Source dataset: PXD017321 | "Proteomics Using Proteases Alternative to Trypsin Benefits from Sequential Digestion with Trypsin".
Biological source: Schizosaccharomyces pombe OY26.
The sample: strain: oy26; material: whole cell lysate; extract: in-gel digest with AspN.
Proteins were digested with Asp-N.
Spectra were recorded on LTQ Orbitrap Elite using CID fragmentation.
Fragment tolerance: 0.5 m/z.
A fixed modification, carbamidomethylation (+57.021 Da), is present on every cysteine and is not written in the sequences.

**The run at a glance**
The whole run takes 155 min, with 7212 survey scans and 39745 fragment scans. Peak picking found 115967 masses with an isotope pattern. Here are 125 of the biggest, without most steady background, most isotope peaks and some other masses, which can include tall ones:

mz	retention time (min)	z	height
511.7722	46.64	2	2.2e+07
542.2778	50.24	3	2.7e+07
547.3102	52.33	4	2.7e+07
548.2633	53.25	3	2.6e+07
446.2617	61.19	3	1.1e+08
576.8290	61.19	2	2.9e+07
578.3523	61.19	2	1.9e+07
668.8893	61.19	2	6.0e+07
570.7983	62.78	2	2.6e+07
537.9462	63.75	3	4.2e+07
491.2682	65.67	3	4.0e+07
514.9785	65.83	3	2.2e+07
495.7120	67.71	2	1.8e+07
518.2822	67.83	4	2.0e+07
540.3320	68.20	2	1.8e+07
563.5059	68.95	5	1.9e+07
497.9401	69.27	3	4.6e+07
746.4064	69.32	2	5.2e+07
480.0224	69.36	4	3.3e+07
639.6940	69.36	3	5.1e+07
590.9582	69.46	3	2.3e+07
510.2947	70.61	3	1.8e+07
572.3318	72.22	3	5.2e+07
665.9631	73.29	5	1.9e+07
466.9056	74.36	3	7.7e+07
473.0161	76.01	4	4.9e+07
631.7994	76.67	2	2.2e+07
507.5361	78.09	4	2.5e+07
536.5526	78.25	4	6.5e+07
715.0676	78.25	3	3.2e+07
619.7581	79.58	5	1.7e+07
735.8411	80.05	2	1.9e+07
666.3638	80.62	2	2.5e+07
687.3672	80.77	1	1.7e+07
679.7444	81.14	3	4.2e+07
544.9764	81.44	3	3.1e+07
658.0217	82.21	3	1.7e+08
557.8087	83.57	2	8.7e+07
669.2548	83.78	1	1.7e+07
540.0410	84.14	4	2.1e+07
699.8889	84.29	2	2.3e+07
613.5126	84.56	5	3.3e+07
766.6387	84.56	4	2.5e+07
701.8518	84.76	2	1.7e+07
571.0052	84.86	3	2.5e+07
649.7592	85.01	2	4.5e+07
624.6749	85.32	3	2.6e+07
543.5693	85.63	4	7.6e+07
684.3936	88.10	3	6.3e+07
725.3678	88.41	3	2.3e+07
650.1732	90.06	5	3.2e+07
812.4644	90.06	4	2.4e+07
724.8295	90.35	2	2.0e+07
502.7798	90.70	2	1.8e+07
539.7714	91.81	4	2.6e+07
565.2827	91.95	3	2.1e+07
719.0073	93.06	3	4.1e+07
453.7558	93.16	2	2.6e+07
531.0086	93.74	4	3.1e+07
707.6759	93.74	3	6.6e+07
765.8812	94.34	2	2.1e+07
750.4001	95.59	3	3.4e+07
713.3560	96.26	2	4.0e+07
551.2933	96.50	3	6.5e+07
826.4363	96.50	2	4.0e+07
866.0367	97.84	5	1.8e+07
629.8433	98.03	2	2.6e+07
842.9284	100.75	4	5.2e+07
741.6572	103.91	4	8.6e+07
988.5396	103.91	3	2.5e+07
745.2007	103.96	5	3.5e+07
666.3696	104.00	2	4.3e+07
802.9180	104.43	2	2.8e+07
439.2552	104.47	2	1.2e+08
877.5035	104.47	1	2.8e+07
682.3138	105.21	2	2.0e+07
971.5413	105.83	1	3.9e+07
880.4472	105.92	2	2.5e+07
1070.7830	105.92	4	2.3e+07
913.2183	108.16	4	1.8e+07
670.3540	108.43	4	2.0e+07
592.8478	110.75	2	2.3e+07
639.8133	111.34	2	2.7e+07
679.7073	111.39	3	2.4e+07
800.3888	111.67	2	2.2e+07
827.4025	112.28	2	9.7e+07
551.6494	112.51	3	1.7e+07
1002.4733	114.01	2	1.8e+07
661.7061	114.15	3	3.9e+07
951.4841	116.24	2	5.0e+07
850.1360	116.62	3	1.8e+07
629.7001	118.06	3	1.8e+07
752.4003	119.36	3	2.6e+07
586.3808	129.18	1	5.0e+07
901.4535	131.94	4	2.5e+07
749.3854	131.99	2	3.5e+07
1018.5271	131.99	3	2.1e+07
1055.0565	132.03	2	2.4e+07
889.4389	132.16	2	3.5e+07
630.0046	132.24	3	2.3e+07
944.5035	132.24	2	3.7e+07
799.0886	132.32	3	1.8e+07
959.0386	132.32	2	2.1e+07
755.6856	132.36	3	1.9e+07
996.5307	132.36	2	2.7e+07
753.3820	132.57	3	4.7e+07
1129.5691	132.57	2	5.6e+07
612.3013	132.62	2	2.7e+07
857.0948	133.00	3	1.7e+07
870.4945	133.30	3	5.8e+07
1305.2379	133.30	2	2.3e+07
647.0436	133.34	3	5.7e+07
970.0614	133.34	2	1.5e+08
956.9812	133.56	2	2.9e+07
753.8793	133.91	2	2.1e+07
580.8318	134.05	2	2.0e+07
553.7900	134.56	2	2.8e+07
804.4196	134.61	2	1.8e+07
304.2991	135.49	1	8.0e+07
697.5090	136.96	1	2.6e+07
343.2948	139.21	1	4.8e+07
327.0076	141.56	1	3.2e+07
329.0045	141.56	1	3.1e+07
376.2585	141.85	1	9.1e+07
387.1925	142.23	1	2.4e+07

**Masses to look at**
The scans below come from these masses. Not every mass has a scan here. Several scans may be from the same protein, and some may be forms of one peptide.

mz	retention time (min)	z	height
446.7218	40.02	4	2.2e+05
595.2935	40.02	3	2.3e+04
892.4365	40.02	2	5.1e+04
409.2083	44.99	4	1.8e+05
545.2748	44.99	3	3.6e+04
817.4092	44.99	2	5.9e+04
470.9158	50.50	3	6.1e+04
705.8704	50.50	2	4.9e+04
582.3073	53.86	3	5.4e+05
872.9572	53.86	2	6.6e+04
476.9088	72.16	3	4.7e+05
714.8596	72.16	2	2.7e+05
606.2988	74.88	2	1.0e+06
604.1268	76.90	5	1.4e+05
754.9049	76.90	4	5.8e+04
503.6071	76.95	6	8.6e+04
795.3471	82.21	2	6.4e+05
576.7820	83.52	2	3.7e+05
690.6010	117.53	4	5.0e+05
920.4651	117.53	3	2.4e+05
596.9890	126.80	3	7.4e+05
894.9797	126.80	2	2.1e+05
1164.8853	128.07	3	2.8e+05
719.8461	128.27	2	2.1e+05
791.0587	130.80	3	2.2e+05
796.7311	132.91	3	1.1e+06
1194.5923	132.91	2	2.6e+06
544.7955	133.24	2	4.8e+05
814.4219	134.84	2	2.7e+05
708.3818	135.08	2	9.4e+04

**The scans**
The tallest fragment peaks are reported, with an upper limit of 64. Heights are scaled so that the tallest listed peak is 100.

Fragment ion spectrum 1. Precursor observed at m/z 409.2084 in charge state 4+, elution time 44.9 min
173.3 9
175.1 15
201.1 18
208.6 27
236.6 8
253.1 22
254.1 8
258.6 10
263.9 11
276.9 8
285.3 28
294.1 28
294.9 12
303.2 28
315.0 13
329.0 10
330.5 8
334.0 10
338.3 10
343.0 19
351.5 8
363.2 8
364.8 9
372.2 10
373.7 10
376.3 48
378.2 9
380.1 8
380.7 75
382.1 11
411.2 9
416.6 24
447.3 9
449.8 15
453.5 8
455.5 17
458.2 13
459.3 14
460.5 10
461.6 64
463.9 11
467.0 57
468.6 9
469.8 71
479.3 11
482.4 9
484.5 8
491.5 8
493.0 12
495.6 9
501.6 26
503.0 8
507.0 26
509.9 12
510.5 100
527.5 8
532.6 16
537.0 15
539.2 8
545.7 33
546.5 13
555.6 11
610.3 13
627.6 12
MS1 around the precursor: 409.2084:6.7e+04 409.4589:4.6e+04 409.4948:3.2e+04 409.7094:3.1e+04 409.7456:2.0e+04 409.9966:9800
Annotation: 175.1 y1 | 303.2 y2 | 467.0 y7^2+ | 510.5 y8^2+ | 627.6 y10^2+ | 461.6 y11^3+ | 253.1 b2 | 545.7 y9^2+ or b9^2+
Ranking:
* DHKYASLCNELKR 99%
Protein: Acetyl-CoA carboxylase (cut6, P78820)

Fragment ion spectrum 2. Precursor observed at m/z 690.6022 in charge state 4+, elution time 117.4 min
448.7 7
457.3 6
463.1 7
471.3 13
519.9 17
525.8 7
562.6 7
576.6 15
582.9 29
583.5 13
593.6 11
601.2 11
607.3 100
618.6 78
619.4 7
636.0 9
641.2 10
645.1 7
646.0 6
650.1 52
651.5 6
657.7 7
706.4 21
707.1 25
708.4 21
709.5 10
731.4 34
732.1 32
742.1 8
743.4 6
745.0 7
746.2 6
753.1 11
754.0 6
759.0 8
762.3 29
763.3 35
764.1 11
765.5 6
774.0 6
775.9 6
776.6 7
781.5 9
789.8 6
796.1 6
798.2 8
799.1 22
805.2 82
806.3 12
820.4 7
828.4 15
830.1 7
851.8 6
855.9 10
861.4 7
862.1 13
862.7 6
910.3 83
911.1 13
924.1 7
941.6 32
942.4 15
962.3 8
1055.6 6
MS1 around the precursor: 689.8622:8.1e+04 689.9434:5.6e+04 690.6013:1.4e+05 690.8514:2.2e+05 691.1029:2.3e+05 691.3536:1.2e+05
Annotation: 651.5 y6 | 708.4 y7 | 582.9 y10^2+ | 618.6 y11^2+ | 731.4 y13^2+ | 805.2 y14^2+ | 910.3 y16^2+ | 607.3 y16^3+ | 828.4 b7 | 941.6 b8 | 471.3 b8^2+ | 519.9 b9^2+ | 576.6 b10^2+ | 650.1 b11^2+ | 706.4 b12^2+ | 763.3 b13^2+ | 855.9 b15^2+ | 753.1 b19^3+ | 709.5 y7 13C | 942.4 b8 13C
Ranking:
* DFNHGEQLPLFILANWRGFSGGQR 99%
Protein: Acetyl-CoA carboxylase (cut6, P78820)

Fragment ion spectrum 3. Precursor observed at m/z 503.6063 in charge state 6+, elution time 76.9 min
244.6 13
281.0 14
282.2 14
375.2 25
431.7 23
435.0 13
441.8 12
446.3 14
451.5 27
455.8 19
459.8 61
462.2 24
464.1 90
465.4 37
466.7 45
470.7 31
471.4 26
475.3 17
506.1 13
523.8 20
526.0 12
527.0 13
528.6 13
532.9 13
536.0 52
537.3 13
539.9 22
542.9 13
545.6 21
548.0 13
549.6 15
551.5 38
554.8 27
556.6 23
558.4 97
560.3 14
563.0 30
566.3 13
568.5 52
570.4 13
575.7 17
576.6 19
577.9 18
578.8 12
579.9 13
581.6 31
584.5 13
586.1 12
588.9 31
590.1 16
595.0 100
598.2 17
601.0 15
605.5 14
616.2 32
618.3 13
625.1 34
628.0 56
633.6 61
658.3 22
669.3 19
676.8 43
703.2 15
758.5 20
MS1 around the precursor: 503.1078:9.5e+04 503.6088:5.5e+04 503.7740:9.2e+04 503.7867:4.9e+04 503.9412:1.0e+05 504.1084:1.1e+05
Annotation: 375.2 y3 | 551.5 y9^2+ | 595.0 y10^2+ | 568.5 y14^3+ | 537.3 b9^2+
Ranking:
* DDLSKRTQELKSTYYSERLSKLLRS 90%
Protein: Acetyl-CoA carboxylase (cut6, P78820)

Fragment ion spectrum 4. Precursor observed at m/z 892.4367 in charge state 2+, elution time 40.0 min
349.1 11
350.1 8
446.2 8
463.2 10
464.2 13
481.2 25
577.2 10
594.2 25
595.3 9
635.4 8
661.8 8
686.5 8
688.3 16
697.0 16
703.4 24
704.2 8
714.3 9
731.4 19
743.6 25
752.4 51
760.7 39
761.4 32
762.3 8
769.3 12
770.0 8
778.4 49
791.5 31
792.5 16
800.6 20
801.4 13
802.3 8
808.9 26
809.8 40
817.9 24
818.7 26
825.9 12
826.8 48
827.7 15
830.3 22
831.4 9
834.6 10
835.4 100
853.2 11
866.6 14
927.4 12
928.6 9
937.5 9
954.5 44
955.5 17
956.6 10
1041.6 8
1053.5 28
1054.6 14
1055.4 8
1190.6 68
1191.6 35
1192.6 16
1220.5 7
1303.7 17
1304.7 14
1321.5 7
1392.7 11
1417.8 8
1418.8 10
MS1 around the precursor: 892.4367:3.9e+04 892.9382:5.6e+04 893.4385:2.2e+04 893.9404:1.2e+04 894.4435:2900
Annotation: 463.2 y4 | 635.4 y6 | 791.5 y7 | 954.5 y8 | 1053.5 y9 | 1190.6 y10 | 1417.8 y12 | 778.4 y13^2+ | 835.4 y14^2+ | 481.2 b4 | 594.2 b5 | 731.4 b6 | 830.3 b7 | 1220.5 b10 | 1321.5 b11 | 1392.7 b12 | 697.0 b12^2+ | 817.9 b14^2+ | 446.2 y4-NH3 | 349.1 b3-H2O | 464.2 b4-NH3 | 577.2 b5-NH3 | 714.3 b6-NH3 | 1303.7 y11 or b11-H2O | 595.3 b5 13C | 792.5 y7 13C | 831.4 b7 13C | 955.5 y8 13C | 1054.6 y9 13C | 1191.6 y10 13C
Ranking:
* DNHNIHVYRATAKNM 99%
Protein: Acetyl-CoA carboxylase (cut6, P78820)

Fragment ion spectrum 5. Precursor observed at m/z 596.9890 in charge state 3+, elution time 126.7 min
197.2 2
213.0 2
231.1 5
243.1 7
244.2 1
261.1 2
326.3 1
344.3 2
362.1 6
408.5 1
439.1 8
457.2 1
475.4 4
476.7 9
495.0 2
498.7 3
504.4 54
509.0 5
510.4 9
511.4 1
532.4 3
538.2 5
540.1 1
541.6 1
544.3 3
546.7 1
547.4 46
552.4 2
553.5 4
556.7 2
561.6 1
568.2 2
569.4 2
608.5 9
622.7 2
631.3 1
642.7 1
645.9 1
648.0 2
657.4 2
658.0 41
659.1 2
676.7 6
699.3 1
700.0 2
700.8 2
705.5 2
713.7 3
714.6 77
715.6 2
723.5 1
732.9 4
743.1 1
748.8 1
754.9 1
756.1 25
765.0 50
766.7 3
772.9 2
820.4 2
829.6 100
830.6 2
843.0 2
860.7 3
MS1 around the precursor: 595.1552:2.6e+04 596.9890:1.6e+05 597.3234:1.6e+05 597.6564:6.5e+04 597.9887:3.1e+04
Annotation: 261.1 y2 | 362.1 y3 | 475.4 y4 | 509.0 b9^2+ | 544.3 b10^2+ | 608.5 b11^2+ | 658.0 b12^2+ | 714.6 b13^2+ | 476.7 b13^3+ | 765.0 b14^2+ | 510.4 b14^3+ | 829.6 b15^2+ | 243.1 y2-H2O | 756.1 b14-H2O^2+ | 439.1 b12^3+ or b4-H2O
Ranking:
* DRKGMIDSLAQVLTEL 99%
Protein: Acetyl-CoA carboxylase (cut6, P78820)

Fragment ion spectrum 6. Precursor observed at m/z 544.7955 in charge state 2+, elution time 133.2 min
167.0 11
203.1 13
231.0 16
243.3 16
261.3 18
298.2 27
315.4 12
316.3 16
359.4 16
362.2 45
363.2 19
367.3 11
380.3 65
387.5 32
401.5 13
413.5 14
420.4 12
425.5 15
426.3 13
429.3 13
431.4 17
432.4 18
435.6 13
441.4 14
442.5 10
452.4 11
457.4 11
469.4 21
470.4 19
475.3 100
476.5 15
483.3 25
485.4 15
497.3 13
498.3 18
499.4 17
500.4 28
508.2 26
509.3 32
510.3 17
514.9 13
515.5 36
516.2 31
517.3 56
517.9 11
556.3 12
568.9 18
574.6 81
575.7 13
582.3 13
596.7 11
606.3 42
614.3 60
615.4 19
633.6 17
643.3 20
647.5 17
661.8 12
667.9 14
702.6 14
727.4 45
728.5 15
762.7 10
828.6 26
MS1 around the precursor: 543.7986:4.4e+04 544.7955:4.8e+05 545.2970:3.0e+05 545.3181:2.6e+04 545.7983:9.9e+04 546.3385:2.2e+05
Relative to scan 5, the neutral mass is about 700.37 Da lighter. Shared peaks include scan 5's y2, y3 and y4.
Annotation: 261.3 y2 | 362.2 y3 | 475.3 y4 | 574.6 y5 | 702.6 y6 | 203.1 b2 | 316.3 b3 | 387.5 b4 | 515.5 b5 | 614.3 b6 | 727.4 b7 | 828.6 b8 | 243.3 y2-H2O | 457.4 y4-H2O | 298.2 b3-H2O | 497.3 b5-H2O | 498.3 b5-NH3 | 359.4 a4 | 476.5 y4 13C | 575.7 y5 13C | 615.4 b6 13C | 728.5 b7 13C
Ranking:
* DSLAQVLTEL 99%
Protein: Acetyl-CoA carboxylase (cut6, P78820)

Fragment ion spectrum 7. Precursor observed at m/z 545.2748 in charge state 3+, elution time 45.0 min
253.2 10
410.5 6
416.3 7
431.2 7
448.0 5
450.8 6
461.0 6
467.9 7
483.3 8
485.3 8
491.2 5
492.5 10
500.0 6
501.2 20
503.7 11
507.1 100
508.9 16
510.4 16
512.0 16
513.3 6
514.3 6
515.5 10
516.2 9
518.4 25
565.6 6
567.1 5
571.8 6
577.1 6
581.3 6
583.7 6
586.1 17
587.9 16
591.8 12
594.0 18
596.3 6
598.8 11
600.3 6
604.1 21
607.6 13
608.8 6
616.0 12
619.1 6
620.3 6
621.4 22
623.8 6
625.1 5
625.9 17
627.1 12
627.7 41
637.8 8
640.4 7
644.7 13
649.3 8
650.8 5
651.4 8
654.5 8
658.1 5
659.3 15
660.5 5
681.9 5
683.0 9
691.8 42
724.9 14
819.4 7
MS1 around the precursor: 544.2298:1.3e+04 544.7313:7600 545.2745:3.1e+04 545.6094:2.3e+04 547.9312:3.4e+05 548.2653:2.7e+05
Same neutral mass as scan 1, at another charge and at about the same time. Shared peaks include that scan's b2, y8^2+ and y10^2+.
Annotation: 416.3 y3 | 659.3 y5 | 819.4 y6 | 510.4 y8^2+ | 627.7 y10^2+ | 691.8 y11^2+ | 507.1 y12^3+ | 253.2 b2 | 660.5 y5 13C
Ranking:
* DHKYASLCNELKR 99%
Protein: Acetyl-CoA carboxylase (cut6, P78820)

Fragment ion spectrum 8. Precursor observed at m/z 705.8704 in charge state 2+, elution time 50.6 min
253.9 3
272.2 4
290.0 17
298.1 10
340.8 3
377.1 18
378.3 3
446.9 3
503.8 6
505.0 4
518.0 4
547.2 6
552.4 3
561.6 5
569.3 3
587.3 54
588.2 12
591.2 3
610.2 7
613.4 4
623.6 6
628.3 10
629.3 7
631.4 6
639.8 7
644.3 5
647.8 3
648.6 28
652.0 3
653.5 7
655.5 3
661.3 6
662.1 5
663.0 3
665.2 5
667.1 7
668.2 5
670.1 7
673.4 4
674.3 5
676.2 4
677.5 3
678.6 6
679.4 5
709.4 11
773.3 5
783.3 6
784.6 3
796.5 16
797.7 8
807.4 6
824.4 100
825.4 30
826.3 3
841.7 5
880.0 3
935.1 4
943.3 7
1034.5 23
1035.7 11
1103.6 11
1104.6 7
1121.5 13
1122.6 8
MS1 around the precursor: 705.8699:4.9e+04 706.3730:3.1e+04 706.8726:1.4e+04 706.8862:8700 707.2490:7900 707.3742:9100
Annotation: 290.0 y3 | 377.1 y4 | 587.3 y6 | 783.3 y8 | 648.6 y12^2+ | 628.3 b5 | 824.4 b7 | 1034.5 b9 | 1121.5 b10 | 272.2 y3-H2O | 569.3 y6-H2O | 610.2 b5-H2O | 807.4 b7-NH3 | 1103.6 b10-H2O | 796.5 a7 | 378.3 y4 13C | 588.2 y6 13C | 825.4 b7 13C | 1035.7 b9 13C | 1122.6 b10 13C
Ranking:
* DKRNNPVPISPSS 99%
Protein: Acetyl-CoA carboxylase (cut6, P78820)

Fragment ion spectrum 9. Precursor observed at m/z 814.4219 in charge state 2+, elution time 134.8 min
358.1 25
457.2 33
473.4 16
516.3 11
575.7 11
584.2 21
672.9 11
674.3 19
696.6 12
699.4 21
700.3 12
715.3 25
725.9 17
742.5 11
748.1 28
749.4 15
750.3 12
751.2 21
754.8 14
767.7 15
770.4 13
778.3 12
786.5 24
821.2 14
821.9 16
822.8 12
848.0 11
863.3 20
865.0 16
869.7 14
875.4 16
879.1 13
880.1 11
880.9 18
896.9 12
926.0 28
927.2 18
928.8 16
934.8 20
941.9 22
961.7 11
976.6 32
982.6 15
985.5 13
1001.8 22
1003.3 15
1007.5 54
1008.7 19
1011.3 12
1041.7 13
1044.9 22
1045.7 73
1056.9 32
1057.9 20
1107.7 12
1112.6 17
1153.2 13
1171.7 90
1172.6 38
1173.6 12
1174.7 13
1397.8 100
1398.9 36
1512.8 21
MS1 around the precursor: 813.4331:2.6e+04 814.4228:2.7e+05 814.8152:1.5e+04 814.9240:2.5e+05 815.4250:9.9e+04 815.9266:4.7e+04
Annotation: 516.3 y4 | 1171.7 y10 | 358.1 b3 | 457.2 b4 | 1041.7 b9 | 1112.6 b10 | 1397.8 b12 | 786.5 a7 | 1512.8 y13 or b13 | 1172.6 y10 13C | 1398.9 b12 13C
Ranking:
* DEIVPLFNIAWVDP 99%
Protein: Acetyl-CoA carboxylase (cut6, P78820)

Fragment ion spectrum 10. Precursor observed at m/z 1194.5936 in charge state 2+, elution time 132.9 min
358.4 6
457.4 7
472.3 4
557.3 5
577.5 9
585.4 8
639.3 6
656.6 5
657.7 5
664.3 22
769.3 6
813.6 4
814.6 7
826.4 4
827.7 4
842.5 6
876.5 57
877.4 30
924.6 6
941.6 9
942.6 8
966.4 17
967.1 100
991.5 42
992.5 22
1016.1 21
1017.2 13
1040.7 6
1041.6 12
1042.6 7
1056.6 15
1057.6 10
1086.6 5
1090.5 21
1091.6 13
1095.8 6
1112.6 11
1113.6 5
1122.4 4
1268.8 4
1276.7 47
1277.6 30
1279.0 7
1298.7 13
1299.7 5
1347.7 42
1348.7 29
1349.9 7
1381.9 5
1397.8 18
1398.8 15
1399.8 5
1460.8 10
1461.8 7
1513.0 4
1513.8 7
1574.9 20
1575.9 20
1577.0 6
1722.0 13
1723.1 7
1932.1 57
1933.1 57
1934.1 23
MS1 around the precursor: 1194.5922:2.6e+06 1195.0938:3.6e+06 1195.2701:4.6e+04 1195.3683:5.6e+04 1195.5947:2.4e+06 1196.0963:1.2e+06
Compared with scan 9, the neutral mass is about 760.34 Da heavier. The peaks in common include scan 9's b3, b4, b9, b10 and b12. Moved by the same mass: that scan's y4 to 1276.7 (y11 here), y10 to 1932.1 (y17 here).
Annotation: 577.5 y5 | 664.3 y6 | 876.5 y8 | 991.5 y9 | 1090.5 y10 | 1276.7 y11 | 1347.7 y12 | 1460.8 y13 | 1574.9 y14 | 1722.0 y15 | 1932.1 y17 | 966.4 y17^2+ | 1016.1 y18^2+ | 358.4 b3 | 457.4 b4 | 814.6 b7 | 1041.6 b9 | 1112.6 b10 | 1298.7 b11 | 1397.8 b12 | 1513.0 b13 | 1095.8 b10-NH3 | 877.4 y8 13C | 992.5 y9 13C | 1042.6 b9 13C | 1091.6 y10 13C | 1113.6 b10 13C | 1277.6 y11 13C | 1299.7 b11 13C | 1348.7 y12 13C | 1398.8 b12 13C | 1461.8 y13 13C | 1575.9 y14 13C | 1723.1 y15 13C | 1933.1 y17 13C
Ranking:
* DEIVPLFNIAWVDPDSPEKGF 99%
Protein: Acetyl-CoA carboxylase (cut6, P78820)

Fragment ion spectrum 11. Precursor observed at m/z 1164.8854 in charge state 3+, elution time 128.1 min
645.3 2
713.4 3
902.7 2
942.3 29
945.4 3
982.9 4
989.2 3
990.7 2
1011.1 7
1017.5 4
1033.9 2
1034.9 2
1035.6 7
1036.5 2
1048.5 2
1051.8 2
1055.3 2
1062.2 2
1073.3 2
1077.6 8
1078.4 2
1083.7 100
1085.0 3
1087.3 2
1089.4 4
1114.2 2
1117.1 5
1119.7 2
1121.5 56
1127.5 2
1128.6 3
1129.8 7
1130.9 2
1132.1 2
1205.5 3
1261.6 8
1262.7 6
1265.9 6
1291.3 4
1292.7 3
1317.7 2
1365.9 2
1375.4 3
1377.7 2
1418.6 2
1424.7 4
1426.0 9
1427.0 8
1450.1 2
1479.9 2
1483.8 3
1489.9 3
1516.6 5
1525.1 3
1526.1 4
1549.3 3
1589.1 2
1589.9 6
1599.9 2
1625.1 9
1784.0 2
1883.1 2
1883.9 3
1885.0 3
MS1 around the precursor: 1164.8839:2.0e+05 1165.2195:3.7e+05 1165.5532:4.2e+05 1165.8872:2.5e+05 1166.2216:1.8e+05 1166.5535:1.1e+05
Annotation: 1261.6 y12 | 1424.7 y13 | 942.3 b18^2+ | 1262.7 y12 13C
Ranking:
* DPANPDSTEQVLMEAGQVWYPNSAFKTAQAIN 90%
Protein: Acetyl-CoA carboxylase (cut6, P78820)

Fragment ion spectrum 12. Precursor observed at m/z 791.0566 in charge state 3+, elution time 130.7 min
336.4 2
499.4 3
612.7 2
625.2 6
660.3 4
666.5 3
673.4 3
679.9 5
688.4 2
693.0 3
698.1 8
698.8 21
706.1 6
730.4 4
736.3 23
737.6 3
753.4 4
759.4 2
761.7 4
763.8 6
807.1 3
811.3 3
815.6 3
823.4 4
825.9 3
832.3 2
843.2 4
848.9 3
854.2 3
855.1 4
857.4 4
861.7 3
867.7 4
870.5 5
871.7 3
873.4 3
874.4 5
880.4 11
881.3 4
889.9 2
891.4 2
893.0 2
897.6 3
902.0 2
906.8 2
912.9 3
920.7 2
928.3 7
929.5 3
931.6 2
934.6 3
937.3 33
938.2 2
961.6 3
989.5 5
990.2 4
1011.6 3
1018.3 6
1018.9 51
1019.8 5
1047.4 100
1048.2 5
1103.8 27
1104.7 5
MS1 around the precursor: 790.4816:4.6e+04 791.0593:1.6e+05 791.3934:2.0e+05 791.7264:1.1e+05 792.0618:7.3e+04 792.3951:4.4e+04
Annotation: 759.4 y6 | 961.6 y8 | 880.4 b15^2+ | 937.3 b16^2+ | 1018.9 b17^2+ | 1047.4 b18^2+ | 698.8 b18^3+ | 1103.8 b19^2+ | 736.3 b19^3+
Ranking:
* DPRWLIAGKEDEDSFLYGLF 90%
Protein: Acetyl-CoA carboxylase (cut6, P78820)

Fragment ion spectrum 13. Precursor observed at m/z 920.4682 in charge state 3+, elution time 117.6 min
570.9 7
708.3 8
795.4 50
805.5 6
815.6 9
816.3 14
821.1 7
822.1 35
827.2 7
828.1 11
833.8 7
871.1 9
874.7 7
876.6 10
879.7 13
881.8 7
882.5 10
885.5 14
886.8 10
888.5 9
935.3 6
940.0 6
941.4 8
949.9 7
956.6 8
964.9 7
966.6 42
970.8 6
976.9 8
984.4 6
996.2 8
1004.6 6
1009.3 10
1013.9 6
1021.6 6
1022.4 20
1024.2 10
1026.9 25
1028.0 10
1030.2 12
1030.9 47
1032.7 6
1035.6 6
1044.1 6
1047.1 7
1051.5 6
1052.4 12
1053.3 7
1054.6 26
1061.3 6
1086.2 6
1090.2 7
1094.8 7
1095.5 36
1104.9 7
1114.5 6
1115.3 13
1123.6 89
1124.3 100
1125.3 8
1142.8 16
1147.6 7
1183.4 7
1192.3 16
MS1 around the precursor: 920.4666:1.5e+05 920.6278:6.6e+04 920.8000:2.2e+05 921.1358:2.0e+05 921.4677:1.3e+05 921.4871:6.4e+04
Annotation: 708.3 y7 | 966.6 y17^2+ | 1030.9 y18^2+ | 1095.5 y19^2+ | 1123.6 y20^2+ | 1192.3 y21^2+ | 795.4 y21^3+ | 941.4 b8 | 1026.9 b17^2+ | 1147.6 y10-NH3
Ranking:
* DFNHGEQLPLFILANWRGFSGGQR 90%
Protein: Acetyl-CoA carboxylase (cut6, P78820)

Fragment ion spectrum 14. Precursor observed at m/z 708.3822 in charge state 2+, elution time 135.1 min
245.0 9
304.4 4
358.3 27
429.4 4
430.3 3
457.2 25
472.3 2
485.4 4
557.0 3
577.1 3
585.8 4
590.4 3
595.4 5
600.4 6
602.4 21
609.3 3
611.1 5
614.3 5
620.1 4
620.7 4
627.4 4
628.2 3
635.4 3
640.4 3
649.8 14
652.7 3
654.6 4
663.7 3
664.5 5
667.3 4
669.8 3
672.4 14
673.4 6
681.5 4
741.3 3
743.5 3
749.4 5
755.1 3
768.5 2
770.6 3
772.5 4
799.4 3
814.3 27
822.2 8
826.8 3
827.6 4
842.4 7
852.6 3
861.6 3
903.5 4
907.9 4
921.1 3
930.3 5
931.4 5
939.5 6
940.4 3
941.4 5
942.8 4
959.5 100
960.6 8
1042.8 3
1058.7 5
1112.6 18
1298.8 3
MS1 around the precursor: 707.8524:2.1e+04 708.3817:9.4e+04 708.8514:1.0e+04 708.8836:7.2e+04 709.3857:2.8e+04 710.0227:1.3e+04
Against scan 9, this peptide measures about 212.08 Da lighter. The peaks in common include scan 9's b3, b4 and b10. Moved by the same mass: scan 9's y10 to 959.5 (y8 here).
Annotation: 602.4 y5 | 749.4 y6 | 959.5 y8 | 1058.7 y9 | 245.0 b2 | 358.3 b3 | 457.2 b4 | 667.3 b6 | 814.3 b7 | 1112.6 b10 | 1298.8 b11 | 960.6 y8 13C
Ranking:
* DEIVPLFNIAWV 99%
Protein: Acetyl-CoA carboxylase (cut6, P78820)

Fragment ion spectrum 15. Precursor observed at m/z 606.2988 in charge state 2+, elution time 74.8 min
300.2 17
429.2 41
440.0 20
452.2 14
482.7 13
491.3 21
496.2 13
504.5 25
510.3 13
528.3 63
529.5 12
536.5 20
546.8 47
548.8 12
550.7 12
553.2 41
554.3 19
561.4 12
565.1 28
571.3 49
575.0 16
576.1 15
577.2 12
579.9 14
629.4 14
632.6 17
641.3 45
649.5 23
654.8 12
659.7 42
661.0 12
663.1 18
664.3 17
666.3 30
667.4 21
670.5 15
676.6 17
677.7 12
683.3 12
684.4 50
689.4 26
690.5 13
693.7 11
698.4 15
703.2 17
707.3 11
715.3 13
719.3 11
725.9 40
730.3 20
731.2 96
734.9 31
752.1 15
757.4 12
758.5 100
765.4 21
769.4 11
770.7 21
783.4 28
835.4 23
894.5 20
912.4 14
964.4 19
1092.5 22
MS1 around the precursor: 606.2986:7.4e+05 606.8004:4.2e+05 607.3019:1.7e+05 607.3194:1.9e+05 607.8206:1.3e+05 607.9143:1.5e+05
Annotation: 571.3 y5 | 684.4 y6 | 783.4 y7 | 912.4 y8 | 548.8 y10^2+ | 300.2 b3 | 429.2 b4 | 528.3 b5 | 641.3 b6 | 698.4 b7 | 835.4 b8 | 964.4 b9 | 1092.5 b10 | 546.8 b10^2+ | 496.2 y4-H2O | 765.4 y7-H2O | 510.3 b5-H2O | 529.5 b5 13C
Ranking:
* DALEVIGHEQT 99%
Protein: Acetyl-CoA carboxylase (cut6, P78820)

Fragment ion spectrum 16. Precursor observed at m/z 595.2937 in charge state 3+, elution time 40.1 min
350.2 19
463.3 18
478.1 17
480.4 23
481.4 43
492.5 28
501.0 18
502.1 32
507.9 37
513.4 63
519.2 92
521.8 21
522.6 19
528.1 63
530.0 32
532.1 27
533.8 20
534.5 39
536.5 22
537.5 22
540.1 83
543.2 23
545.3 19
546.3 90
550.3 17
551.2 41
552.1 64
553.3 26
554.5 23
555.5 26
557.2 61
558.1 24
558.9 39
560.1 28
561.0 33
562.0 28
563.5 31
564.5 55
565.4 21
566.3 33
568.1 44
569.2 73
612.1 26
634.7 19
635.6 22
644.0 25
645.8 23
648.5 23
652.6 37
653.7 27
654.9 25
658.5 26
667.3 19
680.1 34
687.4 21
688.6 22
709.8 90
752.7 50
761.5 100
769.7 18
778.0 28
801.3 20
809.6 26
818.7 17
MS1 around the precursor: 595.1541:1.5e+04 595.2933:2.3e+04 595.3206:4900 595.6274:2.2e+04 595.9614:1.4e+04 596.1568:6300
Annotation: 463.3 y4 | 564.5 y5 | 652.6 y11^2+ | 709.8 y12^2+ | 778.0 y13^2+ | 519.2 y13^3+ | 557.2 y14^3+ | 565.4 y5 13C
Ranking:
* DNHNIHVYRATAKNM 99%
Protein: Acetyl-CoA carboxylase (cut6, P78820)

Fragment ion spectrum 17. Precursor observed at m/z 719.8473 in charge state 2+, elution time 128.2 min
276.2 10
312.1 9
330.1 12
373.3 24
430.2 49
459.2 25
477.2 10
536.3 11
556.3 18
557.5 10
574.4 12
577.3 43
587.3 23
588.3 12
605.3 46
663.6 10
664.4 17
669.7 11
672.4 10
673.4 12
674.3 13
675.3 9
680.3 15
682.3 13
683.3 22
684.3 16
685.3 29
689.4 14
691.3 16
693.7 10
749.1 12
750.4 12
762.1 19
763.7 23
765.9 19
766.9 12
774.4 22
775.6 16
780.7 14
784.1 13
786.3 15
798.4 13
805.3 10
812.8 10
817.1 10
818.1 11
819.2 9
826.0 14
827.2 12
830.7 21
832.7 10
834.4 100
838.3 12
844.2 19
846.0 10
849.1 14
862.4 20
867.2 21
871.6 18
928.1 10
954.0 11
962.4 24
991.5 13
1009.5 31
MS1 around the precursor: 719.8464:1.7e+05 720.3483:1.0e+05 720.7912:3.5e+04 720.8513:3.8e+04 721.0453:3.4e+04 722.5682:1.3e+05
Annotation: 276.2 y2 | 373.3 y3 | 430.2 y4 | 577.3 y5 | 664.4 y6 | 834.4 y8 | 962.4 y9 | 330.1 b3 | 477.2 b4 | 605.3 b5 | 862.4 b8 | 1009.5 b9 | 312.1 b3-H2O | 459.2 b4-H2O | 587.3 b5-H2O | 991.5 b9-H2O
Ranking:
* DITFQIGSFGPQE 99%
Protein: Acetyl-CoA carboxylase (cut6, P78820)

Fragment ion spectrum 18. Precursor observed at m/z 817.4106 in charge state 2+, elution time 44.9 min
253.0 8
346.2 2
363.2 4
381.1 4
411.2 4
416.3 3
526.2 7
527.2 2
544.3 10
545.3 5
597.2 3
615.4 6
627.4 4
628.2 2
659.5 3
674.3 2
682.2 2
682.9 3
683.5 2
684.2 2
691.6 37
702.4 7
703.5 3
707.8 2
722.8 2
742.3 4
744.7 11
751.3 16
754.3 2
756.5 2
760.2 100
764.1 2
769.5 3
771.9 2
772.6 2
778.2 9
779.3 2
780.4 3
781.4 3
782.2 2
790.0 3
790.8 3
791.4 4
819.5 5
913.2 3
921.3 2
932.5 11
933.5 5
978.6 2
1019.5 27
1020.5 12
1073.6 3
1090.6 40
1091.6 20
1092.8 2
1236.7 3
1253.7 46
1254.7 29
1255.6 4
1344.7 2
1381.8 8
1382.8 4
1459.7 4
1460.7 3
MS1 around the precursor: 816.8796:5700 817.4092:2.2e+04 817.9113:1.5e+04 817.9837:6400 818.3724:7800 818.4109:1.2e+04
The same neutral mass as scan 7, in a different charge state and at about the same time. The peaks in common include scan 7's b2, y3, y5, y6, y10^2+ and y11^2+.
Annotation: 416.3 y3 | 659.5 y5 | 819.5 y6 | 932.5 y7 | 1019.5 y8 | 1090.6 y9 | 1253.7 y10 | 627.4 y10^2+ | 1381.8 y11 | 691.6 y11^2+ | 760.2 y12^2+ | 253.0 b2 | 381.1 b3 | 544.3 b4 | 615.4 b5 | 702.4 b6 | 1459.7 b12 | 1073.6 y9-NH3 | 1236.7 y10-NH3 | 363.2 b3-H2O | 526.2 b4-H2O | 597.2 b5-H2O | 703.5 b6 13C | 933.5 y7 13C | 1020.5 y8 13C | 1091.6 y9 13C | 1254.7 y10 13C | 1382.8 y11 13C | 1460.7 b12 13C
Ranking:
* DHKYASLCNELKR 99%
Protein: Acetyl-CoA carboxylase (cut6, P78820)

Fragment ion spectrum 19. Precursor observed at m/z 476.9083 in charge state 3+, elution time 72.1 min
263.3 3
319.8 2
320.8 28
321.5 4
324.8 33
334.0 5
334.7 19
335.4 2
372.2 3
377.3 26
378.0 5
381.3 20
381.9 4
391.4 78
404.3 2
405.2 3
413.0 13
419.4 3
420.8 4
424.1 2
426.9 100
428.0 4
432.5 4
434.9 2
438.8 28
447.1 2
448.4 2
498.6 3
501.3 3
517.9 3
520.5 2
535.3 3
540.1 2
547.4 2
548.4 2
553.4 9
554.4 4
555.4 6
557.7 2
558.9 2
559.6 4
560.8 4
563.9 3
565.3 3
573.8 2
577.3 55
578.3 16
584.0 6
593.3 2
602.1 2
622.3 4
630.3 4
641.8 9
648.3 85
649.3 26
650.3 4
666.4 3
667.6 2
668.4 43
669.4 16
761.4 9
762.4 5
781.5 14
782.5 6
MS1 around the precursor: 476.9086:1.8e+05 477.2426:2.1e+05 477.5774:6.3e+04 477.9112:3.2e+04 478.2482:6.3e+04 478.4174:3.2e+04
Annotation: 577.3 y5 | 648.3 y6 | 324.8 y6^2+ | 761.4 y7 | 381.3 y7^2+ | 438.8 y11^3+ | 555.4 b4 | 668.4 b5 | 334.7 b5^2+ | 781.5 b6 | 391.4 b6^2+ | 426.9 b7^2+ | 641.8 b11^2+ | 578.3 y5 13C | 649.3 y6 13C | 669.4 b5 13C | 762.4 y7 13C | 782.5 b6 13C
Ranking:
* DPRWLIAGKEDE 99%
Protein: Acetyl-CoA carboxylase (cut6, P78820)

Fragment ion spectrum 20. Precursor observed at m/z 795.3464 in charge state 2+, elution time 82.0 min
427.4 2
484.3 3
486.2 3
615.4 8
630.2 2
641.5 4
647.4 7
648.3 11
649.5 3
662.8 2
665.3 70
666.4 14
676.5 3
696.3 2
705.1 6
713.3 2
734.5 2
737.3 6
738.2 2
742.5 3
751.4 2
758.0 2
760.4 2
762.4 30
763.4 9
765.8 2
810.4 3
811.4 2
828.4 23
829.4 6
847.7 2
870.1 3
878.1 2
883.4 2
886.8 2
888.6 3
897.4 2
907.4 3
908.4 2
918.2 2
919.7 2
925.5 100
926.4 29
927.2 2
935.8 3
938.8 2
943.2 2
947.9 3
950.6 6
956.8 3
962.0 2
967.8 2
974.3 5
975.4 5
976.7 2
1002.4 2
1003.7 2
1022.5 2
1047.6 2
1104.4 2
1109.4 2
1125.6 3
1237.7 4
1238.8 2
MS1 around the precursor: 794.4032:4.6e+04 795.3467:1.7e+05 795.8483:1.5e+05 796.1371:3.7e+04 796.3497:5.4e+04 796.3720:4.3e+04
Annotation: 665.3 y6 | 828.4 y7 | 975.4 y8 | 486.2 b4 | 615.4 b5 | 762.4 b6 | 925.5 b7 | 1022.5 b8 | 1237.7 b10 | 647.4 y6-H2O | 648.3 y6-NH3 | 810.4 y7-H2O | 907.4 b7-H2O | 666.4 y6 13C | 763.4 b6 13C | 829.4 y7 13C | 926.4 b7 13C | 1238.8 b10 13C
Ranking:
* DRDVEFYPSQNGY 99%
Protein: Acetyl-CoA carboxylase (cut6, P78820)

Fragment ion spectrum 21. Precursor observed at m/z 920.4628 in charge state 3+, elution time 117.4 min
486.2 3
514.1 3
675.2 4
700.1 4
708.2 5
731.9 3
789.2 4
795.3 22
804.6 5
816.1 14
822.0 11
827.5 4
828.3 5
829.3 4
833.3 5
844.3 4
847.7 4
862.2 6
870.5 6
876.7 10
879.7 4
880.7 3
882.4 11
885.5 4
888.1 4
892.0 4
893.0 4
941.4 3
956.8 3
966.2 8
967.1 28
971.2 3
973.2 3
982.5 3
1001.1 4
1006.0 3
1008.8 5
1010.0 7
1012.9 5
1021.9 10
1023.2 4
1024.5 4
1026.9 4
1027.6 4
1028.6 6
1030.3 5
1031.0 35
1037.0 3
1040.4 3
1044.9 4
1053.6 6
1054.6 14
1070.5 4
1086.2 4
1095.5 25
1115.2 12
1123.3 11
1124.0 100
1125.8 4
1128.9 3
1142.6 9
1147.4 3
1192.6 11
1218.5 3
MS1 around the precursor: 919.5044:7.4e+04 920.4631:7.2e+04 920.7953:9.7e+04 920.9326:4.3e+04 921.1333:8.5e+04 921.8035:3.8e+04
Same neutral mass as scan 2, in a different charge state and at about the same time. Recurring here: scan 2's b7, b8 and y7.
Annotation: 708.2 y7 | 1031.0 y18^2+ | 1095.5 y19^2+ | 1124.0 y20^2+ | 1192.6 y21^2+ | 882.4 y23^3+ | 514.1 b4 | 700.1 b6 | 828.3 b7 | 941.4 b8 | 1021.9 y18-H2O^2+ or y18-NH3^2+ | 829.3 b7 13C
Ranking:
* DFNHGEQLPLFILANWRGFSGGQR 99%
Protein: Acetyl-CoA carboxylase (cut6, P78820)

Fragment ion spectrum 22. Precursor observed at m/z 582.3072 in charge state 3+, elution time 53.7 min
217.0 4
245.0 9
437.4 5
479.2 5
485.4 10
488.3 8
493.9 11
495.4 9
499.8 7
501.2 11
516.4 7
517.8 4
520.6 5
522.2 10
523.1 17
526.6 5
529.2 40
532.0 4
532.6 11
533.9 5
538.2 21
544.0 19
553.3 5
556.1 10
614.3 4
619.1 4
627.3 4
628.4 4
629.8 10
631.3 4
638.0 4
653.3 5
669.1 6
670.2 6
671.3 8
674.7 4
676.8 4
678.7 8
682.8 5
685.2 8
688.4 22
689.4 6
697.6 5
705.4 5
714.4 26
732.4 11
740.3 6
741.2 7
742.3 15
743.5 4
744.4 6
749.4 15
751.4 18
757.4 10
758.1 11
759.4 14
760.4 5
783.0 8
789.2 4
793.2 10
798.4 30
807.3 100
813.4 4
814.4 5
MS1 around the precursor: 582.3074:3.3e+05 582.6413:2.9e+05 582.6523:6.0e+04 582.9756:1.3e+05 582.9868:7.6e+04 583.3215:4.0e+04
Annotation: 631.3 y6 | 688.4 y7 | 759.4 y8 | 629.8 y12^2+ | 751.4 y14^2+ | 544.0 y15^3+ | 245.0 b2 | 488.3 b4 | 744.4 b6 | 493.9 b8^2+ | 529.2 b9^2+ | 678.7 b12^2+ | 714.4 b13^2+ | 757.4 b14^2+ | 807.3 b15^2+ | 217.0 a2 | 501.2 y10^2+ or y14^3+ | 798.4 b15-H2O^2+ or b15-NH3^2+ | 689.4 y7 13C | 760.4 y8 13C
Ranking:
* DENEKKELAGKLASVN 99%
Protein: Acetyl-CoA carboxylase (cut6, P78820)

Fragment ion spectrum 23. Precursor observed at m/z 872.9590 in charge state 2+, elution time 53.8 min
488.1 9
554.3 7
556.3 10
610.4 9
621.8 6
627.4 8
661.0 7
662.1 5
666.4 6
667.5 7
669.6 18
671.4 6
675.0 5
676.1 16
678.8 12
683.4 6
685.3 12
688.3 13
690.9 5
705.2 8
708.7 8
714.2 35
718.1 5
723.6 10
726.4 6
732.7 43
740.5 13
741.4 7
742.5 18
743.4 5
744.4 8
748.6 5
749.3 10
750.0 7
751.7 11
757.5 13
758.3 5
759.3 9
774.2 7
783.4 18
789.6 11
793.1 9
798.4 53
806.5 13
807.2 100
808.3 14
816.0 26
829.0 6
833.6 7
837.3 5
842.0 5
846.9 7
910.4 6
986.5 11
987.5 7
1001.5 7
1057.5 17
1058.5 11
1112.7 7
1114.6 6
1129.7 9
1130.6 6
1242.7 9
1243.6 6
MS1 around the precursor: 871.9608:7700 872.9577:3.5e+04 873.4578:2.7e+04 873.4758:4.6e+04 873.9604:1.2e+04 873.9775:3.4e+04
Same neutral mass as scan 22, at another charge and at about the same time. Recurring here: that scan's b4, b6, b13^2+, b14^2+, b15^2+, y7 and y8.
Annotation: 688.3 y7 | 759.3 y8 | 1001.5 y10 | 1129.7 y11 | 488.1 b4 | 744.4 b6 | 986.5 b8 | 1057.5 b9 | 1114.6 b10 | 1242.7 b11 | 714.2 b13^2+ | 757.5 b14^2+ | 807.2 b15^2+ | 671.4 y7-NH3 | 1112.7 y11-NH3 | 726.4 b6-H2O | 987.5 b8 13C | 1058.5 b9 13C | 1130.6 y11 13C | 1243.6 b11 13C
Ranking:
* DENEKKELAGKLASVN 99%
Protein: Acetyl-CoA carboxylase (cut6, P78820)

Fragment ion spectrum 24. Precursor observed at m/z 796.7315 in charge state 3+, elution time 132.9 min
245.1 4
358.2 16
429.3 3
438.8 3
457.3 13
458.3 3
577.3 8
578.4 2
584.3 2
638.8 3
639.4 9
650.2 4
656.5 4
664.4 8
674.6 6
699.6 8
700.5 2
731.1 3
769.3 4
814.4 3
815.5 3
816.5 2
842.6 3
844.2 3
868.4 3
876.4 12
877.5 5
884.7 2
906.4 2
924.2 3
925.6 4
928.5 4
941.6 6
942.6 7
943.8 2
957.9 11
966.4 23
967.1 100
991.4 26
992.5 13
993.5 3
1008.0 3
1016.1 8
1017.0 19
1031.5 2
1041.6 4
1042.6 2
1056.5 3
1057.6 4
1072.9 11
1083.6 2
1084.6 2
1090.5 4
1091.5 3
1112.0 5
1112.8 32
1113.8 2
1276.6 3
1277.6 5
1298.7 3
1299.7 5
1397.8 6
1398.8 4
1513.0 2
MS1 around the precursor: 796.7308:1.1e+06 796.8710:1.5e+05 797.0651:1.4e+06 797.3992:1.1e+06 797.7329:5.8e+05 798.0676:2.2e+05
Same neutral mass as scan 10, in a different charge state and at about the same time. The peaks in common include scan 10's y5, y6, y8, y9, y10, y11, y17^2+ and y18^2+.
Annotation: 577.3 y5 | 664.4 y6 | 876.4 y8 | 438.8 y8^2+ | 991.4 y9 | 1090.5 y10 | 1276.6 y11 | 638.8 y11^2+ | 731.1 y13^2+ | 966.4 y17^2+ | 1016.1 y18^2+ | 1072.9 y19^2+ | 245.1 b2 | 358.2 b3 | 457.3 b4 | 814.4 b7 | 928.5 b8 | 1041.6 b9 | 1298.7 b11 | 1397.8 b12 | 699.6 b12^2+ | 1083.6 b19^2+ | 429.3 a4 | 957.9 y17-NH3^2+ or y17-H2O^2+ | 458.3 b4 13C | 578.4 y5 13C | 877.5 y8 13C | 992.5 y9 13C | 1042.6 b9 13C | 1091.5 y10 13C | 1398.8 b12 13C
Ranking:
* DEIVPLFNIAWVDPDSPEKGF 99%
Protein: Acetyl-CoA carboxylase (cut6, P78820)

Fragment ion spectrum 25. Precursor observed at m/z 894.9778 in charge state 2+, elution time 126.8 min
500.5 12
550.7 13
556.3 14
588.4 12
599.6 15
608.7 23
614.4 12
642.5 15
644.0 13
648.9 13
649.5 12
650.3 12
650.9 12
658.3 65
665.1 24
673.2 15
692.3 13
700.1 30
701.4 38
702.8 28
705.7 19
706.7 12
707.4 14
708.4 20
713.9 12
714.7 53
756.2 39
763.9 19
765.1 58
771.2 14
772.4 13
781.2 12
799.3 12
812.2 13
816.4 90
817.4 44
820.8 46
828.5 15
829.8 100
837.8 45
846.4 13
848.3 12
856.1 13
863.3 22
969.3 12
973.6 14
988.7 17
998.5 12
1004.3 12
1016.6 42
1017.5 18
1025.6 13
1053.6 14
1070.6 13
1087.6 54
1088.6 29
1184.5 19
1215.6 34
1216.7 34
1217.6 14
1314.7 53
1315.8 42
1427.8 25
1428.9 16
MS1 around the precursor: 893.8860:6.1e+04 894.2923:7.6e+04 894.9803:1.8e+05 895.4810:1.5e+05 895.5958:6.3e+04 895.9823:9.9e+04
Relative to scan 6, the neutral mass is about 700.36 Da heavier. Moved by the same mass: scan 6's b3 to 1016.6 (b9 here), b4 to 1087.6 (b10 here), b5 to 1215.6 (b11 here), b6 to 1314.7 (b12 here), b7 to 1427.8 (b13 here).
Annotation: 973.6 y9 | 1088.6 y10 | 837.8 y15^2+ | 588.4 b5 | 701.4 b6 | 816.4 b7 | 1016.6 b9 | 1087.6 b10 | 1215.6 b11 | 1314.7 b12 | 1427.8 b13 | 765.1 b14^2+ | 556.3 y5-H2O | 998.5 b9-H2O | 1070.6 b10-NH3 or y10-H2O | 817.4 b7 13C | 1017.5 b9 13C | 1315.8 b12 13C | 1428.9 b13 13C
Ranking:
* DRKGMIDSLAQVLTEL 99%
Protein: Acetyl-CoA carboxylase (cut6, P78820)

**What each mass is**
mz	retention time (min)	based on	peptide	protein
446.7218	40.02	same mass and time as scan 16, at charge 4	DNHNIHVYRATAKNM	cut6
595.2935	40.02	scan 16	DNHNIHVYRATAKNM	cut6
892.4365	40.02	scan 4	DNHNIHVYRATAKNM	cut6
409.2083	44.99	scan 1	DHKYASLCNELKR	cut6
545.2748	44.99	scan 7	DHKYASLCNELKR	cut6
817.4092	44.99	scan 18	DHKYASLCNELKR	cut6
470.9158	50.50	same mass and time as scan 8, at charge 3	DKRNNPVPISPSS	cut6
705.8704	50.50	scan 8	DKRNNPVPISPSS	cut6
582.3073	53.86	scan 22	DENEKKELAGKLASVN	cut6
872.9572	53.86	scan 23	DENEKKELAGKLASVN	cut6
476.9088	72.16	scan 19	DPRWLIAGKEDE	cut6
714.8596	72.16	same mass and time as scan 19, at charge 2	DPRWLIAGKEDE	cut6
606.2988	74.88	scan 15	DALEVIGHEQT	cut6
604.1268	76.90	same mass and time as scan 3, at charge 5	DDLSKRTQELKSTYYSERLSKLLRS	cut6
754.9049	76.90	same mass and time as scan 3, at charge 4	DDLSKRTQELKSTYYSERLSKLLRS	cut6
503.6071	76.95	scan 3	DDLSKRTQELKSTYYSERLSKLLRS	cut6
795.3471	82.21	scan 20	DRDVEFYPSQNGY	cut6
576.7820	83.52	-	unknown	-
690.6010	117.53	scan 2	DFNHGEQLPLFILANWRGFSGGQR	cut6
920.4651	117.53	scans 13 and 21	DFNHGEQLPLFILANWRGFSGGQR	cut6
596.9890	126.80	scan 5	DRKGMIDSLAQVLTEL	cut6
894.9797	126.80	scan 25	DRKGMIDSLAQVLTEL	cut6
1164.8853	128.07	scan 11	DPANPDSTEQVLMEAGQVWYPNSAFKTAQAIN	cut6
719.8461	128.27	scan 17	DITFQIGSFGPQE	cut6
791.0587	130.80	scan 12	DPRWLIAGKEDEDSFLYGLF	cut6
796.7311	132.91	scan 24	DEIVPLFNIAWVDPDSPEKGF	cut6
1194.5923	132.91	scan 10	DEIVPLFNIAWVDPDSPEKGF	cut6
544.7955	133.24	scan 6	DSLAQVLTEL	cut6
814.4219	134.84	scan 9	DEIVPLFNIAWVDP	cut6
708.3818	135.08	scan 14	DEIVPLFNIAWV	cut6

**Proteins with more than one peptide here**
- Scans 1, 2, 3, 4, 5, 6, 7, 8, 9, 10, 11, 12, 13, 14, 15, 16, 17, 18, 19, 20, 21, 22, 23, 24 and 25: 17 peptides of Acetyl-CoA carboxylase (cut6, P78820). These scans cover residues 1354-1368, 1408-1418, 1629-1641, 1674-1694, 1853-1865, 1869-1901, 1946-2001, 2088-2100 and 2224-2280 of its 2280 residues.